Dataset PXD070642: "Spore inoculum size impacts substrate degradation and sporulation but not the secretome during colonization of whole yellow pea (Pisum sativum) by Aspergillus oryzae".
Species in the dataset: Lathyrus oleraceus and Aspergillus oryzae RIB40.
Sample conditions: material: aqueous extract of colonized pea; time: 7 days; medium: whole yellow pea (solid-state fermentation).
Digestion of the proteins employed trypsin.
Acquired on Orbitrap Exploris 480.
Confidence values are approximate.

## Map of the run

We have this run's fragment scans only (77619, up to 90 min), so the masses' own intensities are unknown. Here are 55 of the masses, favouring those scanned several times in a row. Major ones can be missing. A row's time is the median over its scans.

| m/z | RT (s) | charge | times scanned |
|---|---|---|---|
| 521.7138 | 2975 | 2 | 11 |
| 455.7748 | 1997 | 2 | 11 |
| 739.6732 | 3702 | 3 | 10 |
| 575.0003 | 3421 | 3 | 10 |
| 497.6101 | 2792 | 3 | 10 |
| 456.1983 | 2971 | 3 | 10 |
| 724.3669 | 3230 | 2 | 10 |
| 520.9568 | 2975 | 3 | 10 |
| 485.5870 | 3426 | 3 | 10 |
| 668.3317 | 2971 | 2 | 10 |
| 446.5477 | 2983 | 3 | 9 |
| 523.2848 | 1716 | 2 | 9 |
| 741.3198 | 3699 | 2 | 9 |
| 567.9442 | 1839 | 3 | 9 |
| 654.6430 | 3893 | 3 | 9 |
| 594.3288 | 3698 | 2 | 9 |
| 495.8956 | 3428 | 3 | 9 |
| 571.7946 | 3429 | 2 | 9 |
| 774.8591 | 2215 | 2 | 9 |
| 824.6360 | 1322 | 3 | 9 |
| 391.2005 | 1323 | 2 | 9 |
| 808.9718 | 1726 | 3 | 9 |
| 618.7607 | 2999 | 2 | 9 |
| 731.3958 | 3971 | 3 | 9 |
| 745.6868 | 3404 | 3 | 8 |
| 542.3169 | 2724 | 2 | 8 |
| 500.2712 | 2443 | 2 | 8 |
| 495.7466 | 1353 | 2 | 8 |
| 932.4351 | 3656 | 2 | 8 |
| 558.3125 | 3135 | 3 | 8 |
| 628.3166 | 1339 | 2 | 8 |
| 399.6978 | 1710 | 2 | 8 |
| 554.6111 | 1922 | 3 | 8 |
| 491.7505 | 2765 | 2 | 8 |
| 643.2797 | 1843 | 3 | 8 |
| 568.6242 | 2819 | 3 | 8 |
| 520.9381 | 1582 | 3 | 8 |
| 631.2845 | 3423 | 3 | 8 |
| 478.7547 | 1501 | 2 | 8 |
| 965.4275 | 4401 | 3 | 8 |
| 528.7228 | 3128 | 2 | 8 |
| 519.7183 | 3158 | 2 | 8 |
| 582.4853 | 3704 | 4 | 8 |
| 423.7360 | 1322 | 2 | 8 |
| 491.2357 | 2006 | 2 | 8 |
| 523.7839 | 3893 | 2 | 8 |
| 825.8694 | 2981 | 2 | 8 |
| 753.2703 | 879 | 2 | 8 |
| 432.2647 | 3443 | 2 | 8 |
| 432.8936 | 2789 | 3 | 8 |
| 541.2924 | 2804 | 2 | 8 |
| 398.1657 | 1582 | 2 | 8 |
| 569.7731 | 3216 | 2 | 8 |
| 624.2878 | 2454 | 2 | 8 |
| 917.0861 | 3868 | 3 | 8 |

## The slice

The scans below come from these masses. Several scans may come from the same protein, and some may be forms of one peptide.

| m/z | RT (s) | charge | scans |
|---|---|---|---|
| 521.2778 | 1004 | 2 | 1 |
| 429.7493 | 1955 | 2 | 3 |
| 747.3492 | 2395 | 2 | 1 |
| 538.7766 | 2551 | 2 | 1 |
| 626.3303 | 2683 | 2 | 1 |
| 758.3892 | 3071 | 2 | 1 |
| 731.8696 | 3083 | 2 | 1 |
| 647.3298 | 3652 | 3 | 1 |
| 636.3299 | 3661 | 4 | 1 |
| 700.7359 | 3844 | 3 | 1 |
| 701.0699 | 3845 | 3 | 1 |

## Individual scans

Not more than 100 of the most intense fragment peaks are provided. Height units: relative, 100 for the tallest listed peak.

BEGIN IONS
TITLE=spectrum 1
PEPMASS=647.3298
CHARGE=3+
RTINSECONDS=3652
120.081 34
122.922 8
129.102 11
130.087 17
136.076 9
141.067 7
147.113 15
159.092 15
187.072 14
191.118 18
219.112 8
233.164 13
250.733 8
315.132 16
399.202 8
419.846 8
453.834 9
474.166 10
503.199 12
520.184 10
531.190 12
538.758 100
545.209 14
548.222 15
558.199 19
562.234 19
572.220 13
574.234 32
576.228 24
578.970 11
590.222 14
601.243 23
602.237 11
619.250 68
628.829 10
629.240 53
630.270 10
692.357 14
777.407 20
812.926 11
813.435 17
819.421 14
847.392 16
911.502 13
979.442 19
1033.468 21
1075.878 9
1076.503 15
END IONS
Putative IDs: {"ADQAGLQC[Carbamidomethyl]ALHAIGDATVK selected as M+1": "90%"}
Protein: DNA, SC026 (AO090026000292, Q2UF98)
Ions assigned: y15²⁺ = 777.407 | y1-NH3 = 130.087 | y16²⁺ isotope = 813.435 | b3 = 315.132 | b17²⁺ = 847.392 | y1 = 147.113 | b2 = 187.072 | y13²⁺ = 692.357 | y9 = 911.502 | y16²⁺ = 812.926 | y1-H2O = 129.102

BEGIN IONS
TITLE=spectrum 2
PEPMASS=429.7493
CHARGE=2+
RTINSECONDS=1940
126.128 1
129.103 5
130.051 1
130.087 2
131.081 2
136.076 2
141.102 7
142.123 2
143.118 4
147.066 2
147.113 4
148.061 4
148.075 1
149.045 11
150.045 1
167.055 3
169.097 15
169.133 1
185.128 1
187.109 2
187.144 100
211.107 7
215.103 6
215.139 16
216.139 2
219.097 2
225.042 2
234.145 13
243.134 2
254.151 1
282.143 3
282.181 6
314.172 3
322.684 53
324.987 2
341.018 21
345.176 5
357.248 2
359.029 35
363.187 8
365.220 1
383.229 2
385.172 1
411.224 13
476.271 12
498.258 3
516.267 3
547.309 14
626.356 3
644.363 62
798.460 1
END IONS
Putative IDs: {"TLPASLEK": "90%", "TLPALSEK": "10%"}
Protein: Aminotransferase-like plant mobile domain-containing protein (KIW84_074034, A0A9D4VQ93, Pisum sativum)
Ions assigned under the best match: a2 = 187.144 | y6 = 644.363 | y6²⁺ = 322.684 | b2 = 215.139 | internal-PA = 169.097 | y5 = 547.309 | y4 = 476.271 | internal-PA-CO = 141.102 | internal-LPA = 282.181 | y1-H2O = 129.103 | y1 = 147.113 | internal-PASLE = 498.258 | y6-H2O = 626.356 | y6-NH3²⁺ = 314.172 | y1-NH3 = 130.087 | b4 = 383.229 | internal-LE = 243.134 | b4-H2O = 365.220

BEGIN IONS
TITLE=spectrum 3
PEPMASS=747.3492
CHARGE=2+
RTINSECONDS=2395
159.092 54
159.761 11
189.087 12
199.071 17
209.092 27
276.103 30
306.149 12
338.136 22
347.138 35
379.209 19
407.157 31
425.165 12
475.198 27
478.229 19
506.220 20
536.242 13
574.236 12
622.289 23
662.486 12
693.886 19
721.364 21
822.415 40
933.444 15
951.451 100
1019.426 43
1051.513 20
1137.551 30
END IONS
Putative IDs: {"EPESVETVNEGFR selected as M+1": "99%"}
Protein: DNA, SC026 (AO090026000292, Q2UF98)
Ions assigned: y8 = 951.451 | y7 = 822.415 | y10 = 1137.551 | b2-H2O = 209.092 | y5 = 622.289 | b3-H2O = 338.136 | y6 = 721.364 | y3 = 379.209 | y8-H2O = 933.444 | b4-H2O = 425.165

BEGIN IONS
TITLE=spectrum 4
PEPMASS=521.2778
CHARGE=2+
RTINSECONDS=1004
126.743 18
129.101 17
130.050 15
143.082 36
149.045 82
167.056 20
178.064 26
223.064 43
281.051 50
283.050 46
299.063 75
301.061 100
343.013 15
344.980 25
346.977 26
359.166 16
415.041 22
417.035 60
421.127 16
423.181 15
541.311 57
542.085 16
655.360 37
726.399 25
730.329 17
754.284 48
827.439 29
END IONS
Putative IDs: {"AAATANPTAPR selected as M+1": "99%"}
Protein: DNA, SC026 (AO090026000292, Q2UF98)
Ions assigned: y5 = 541.311 | y6 = 655.360 | b2 = 143.082 | y8 = 827.439 | y7 = 726.399

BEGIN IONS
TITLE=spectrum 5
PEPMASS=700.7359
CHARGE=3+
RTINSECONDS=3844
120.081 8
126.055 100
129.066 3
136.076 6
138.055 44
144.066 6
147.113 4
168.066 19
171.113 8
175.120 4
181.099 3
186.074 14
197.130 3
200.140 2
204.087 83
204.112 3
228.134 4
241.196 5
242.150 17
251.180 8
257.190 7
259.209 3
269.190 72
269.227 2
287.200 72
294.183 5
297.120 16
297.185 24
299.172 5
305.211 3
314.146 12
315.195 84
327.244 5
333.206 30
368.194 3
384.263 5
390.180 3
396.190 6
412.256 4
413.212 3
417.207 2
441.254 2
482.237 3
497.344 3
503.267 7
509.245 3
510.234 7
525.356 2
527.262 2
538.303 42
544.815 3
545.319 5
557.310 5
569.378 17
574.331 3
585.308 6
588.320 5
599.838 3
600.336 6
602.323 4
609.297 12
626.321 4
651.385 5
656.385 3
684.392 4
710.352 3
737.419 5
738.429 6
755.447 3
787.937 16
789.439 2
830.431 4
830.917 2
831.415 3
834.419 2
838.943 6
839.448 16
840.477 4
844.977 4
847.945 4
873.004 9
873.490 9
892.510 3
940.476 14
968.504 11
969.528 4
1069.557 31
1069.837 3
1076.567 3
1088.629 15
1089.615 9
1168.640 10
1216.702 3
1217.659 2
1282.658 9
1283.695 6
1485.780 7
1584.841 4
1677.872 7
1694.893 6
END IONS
Putative IDs: {"LGALGITASVQPVHADPAILR selected as M+1": "90%"}
Protein: DNA, SC026 (AO090026000292, Q2UF98)
Ions assigned: b3 = 242.150 | y5 = 569.378 | y15²⁺ = 787.937 | y10 = 1088.629 | y17²⁺ = 873.004 | b2 = 171.113 | y11-NH3²⁺ = 600.336 | y14²⁺ = 737.419 | y10²⁺ isotope = 545.319 | y3-NH3 = 384.263 | y1 = 175.120 | y6 = 684.392 | b5 = 412.256 | y7 = 755.447 | y8 = 892.510 | y11 = 1216.702 | y10²⁺ = 544.815 | y11-H2O²⁺ = 599.838

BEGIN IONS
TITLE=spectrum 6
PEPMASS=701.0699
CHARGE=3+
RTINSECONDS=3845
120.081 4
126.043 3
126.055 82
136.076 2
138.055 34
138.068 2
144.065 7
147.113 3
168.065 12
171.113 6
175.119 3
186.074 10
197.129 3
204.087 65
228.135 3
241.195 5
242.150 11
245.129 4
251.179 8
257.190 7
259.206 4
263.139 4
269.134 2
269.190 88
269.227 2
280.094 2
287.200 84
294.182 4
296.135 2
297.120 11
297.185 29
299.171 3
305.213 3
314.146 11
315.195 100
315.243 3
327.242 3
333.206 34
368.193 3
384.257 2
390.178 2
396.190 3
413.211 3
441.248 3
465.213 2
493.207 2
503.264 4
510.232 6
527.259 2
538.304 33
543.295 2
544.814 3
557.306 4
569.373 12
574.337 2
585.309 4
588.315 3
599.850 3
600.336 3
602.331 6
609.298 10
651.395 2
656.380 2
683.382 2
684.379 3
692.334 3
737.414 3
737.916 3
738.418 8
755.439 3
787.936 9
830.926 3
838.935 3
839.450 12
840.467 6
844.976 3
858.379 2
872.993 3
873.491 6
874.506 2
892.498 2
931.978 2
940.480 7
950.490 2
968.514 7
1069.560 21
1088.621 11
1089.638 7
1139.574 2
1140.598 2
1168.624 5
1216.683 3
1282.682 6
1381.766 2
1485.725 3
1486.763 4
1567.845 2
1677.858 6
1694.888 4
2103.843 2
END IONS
Putative IDs: {"LGALGITASVQPVHADPAILR selected as M+2": "90%"}
Protein: DNA, SC026 (AO090026000292, Q2UF98)
Ions assigned: y5 = 569.373 | b3 = 242.150 | y10 = 1088.621 | y15²⁺ = 787.936 | y7-NH3 = 738.418 | y17²⁺ isotope = 873.491 | b2 = 171.113 | y17²⁺ = 872.993 | y7 = 755.439 | y14²⁺ isotope = 737.916 | y11-NH3²⁺ = 600.336 | y11 = 1216.683 | y10²⁺ = 544.814 | y1 = 175.119 | y14²⁺ = 737.414 | y8 = 892.498 | y3-NH3 = 384.257

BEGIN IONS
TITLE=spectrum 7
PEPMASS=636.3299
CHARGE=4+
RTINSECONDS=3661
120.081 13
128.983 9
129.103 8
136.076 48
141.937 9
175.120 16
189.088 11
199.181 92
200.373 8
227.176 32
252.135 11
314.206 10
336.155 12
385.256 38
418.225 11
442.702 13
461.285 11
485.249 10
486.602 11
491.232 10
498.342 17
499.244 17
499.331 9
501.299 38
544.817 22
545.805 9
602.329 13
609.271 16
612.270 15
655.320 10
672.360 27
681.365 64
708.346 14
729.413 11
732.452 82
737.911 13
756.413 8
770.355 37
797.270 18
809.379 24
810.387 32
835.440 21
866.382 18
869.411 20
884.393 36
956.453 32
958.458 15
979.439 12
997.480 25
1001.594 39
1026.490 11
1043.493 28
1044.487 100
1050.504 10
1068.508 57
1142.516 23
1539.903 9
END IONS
Putative IDs: {"EFLDHGANLAIGTDSPTAPHLPLR": "99%"}
Protein: DNA, SC026 (AO090026000292, Q2UF98)
Ions assigned: y6 = 732.452 | y13²⁺ = 681.365 | b10 = 1068.508 | y9 = 1001.594 | y9²⁺ = 501.299 | y3 = 385.256 | b7 = 770.355 | b8 = 884.393 | y13-H2O²⁺ = 672.360 | b9 = 997.480 | y10²⁺ = 544.817 | b8-H2O = 866.382 | b9²⁺ = 499.244 | y4 = 498.342 | y1 = 175.120 | y11²⁺ = 602.329 | y14²⁺ = 737.911 | b8²⁺ = 442.702 | immonium F = 120.081 | b10-H2O = 1050.504
Probable second peptide in the scan: LISFTVTDSMR (2+), giving b2 = 227.176 | b3 = 314.206 | y5 = 609.271 | y8 = 956.453 | y9 = 1043.493

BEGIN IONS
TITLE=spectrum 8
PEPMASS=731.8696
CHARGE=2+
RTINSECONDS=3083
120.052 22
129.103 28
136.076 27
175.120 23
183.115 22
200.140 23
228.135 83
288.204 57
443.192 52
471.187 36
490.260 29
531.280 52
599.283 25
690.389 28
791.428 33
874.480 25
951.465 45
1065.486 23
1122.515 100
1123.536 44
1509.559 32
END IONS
Putative IDs: {"INLGNC[Carbamidomethyl]TSLSDIR": "99%"}
Protein: DNA, SC026 (AO090026000292, Q2UF98)
Ions assigned: y10 = 1122.515 | b2 = 228.135 | y2 = 288.204 | y8 = 951.465 | y7 = 791.428 | y4 = 490.260 | y6 = 690.389 | a2 = 200.140 | y9 = 1065.486 | y1 = 175.120

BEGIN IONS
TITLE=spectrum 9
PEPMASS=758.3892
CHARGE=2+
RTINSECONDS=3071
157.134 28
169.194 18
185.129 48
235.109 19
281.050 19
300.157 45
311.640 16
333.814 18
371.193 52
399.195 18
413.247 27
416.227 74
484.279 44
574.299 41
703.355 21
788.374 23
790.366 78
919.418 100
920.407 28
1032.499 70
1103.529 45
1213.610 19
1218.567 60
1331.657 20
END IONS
Putative IDs: {"LAIDALESEGTPGSR": "99%"}
Protein: DNA, SC026 (AO090026000292, Q2UF98)
Ions assigned: y9 = 919.418 | y8 = 790.366 | y4 = 416.227 | y10 = 1032.499 | y12 = 1218.567 | internal-AIDA = 371.193 | b2 = 185.129 | internal-AID = 300.157 | y11 = 1103.529 | b5 = 484.279 | y6 = 574.299 | a2 = 157.134 | b4 = 413.247 | y13 = 1331.657 | y4-NH3 = 399.195

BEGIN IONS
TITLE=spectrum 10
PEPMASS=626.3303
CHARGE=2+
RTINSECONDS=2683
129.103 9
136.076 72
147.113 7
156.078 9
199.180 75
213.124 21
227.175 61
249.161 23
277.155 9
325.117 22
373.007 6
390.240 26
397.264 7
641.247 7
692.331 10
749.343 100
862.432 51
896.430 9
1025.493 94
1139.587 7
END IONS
Putative IDs: {"IIYLGEESTAR": "90%"}
Protein: DNA, SC026 (AO090026000292, Q2UF98)
Ions assigned: y7 = 749.343 | y9 = 1025.493 | a2 = 199.180 | immonium Y = 136.076 | b2 = 227.175 | y8 = 862.432 | b3 = 390.240 | internal-IY-CO = 249.161 | y6 = 692.331 | internal-IY = 277.155

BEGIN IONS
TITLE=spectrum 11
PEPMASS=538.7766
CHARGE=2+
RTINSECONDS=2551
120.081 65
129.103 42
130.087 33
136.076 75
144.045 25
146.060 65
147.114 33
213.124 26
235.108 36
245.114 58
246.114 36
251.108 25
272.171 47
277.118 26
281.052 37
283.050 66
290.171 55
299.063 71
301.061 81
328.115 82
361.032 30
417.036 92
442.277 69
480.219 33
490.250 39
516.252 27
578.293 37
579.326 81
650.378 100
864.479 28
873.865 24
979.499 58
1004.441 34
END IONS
Putative IDs: no peptide assigned

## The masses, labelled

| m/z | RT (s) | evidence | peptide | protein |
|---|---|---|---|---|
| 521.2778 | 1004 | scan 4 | AAATANPTAPR selected as M+1 | DNA, SC026 (Q2UF98) |
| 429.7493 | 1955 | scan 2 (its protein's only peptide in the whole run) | TLPASLEK | Aminotransferase-like plant mobile domain-containing protein (A0A9D4VQ93) (rests on one peptide) |
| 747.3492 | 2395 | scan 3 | EPESVETVNEGFR selected as M+1 | DNA, SC026 (Q2UF98) |
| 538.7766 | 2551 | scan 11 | unassigned | - |
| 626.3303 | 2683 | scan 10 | IIYLGEESTAR | DNA, SC026 (Q2UF98) |
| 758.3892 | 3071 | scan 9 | LAIDALESEGTPGSR | DNA, SC026 (Q2UF98) |
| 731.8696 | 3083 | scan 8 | INLGNC[Carbamidomethyl]TSLSDIR | DNA, SC026 (Q2UF98) |
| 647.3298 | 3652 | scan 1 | ADQAGLQC[Carbamidomethyl]ALHAIGDATVK selected as M+1 | DNA, SC026 (Q2UF98) |
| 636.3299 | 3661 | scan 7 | EFLDHGANLAIGTDSPTAPHLPLR | DNA, SC026 (Q2UF98) |
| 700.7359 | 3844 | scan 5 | LGALGITASVQPVHADPAILR selected as M+1 | DNA, SC026 (Q2UF98) |
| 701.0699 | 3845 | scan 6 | LGALGITASVQPVHADPAILR selected as M+2 | DNA, SC026 (Q2UF98) |

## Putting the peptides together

- Scans 1, 3, 4, 5, 6, 7, 8, 9 and 10: 8 peptides of DNA, SC026 (AO090026000292, Q2UF98). These scans cover residues 28-38, 75-87, 92-102, 326-359, 376-396, 415-438 and 451-463 of its 529 residues.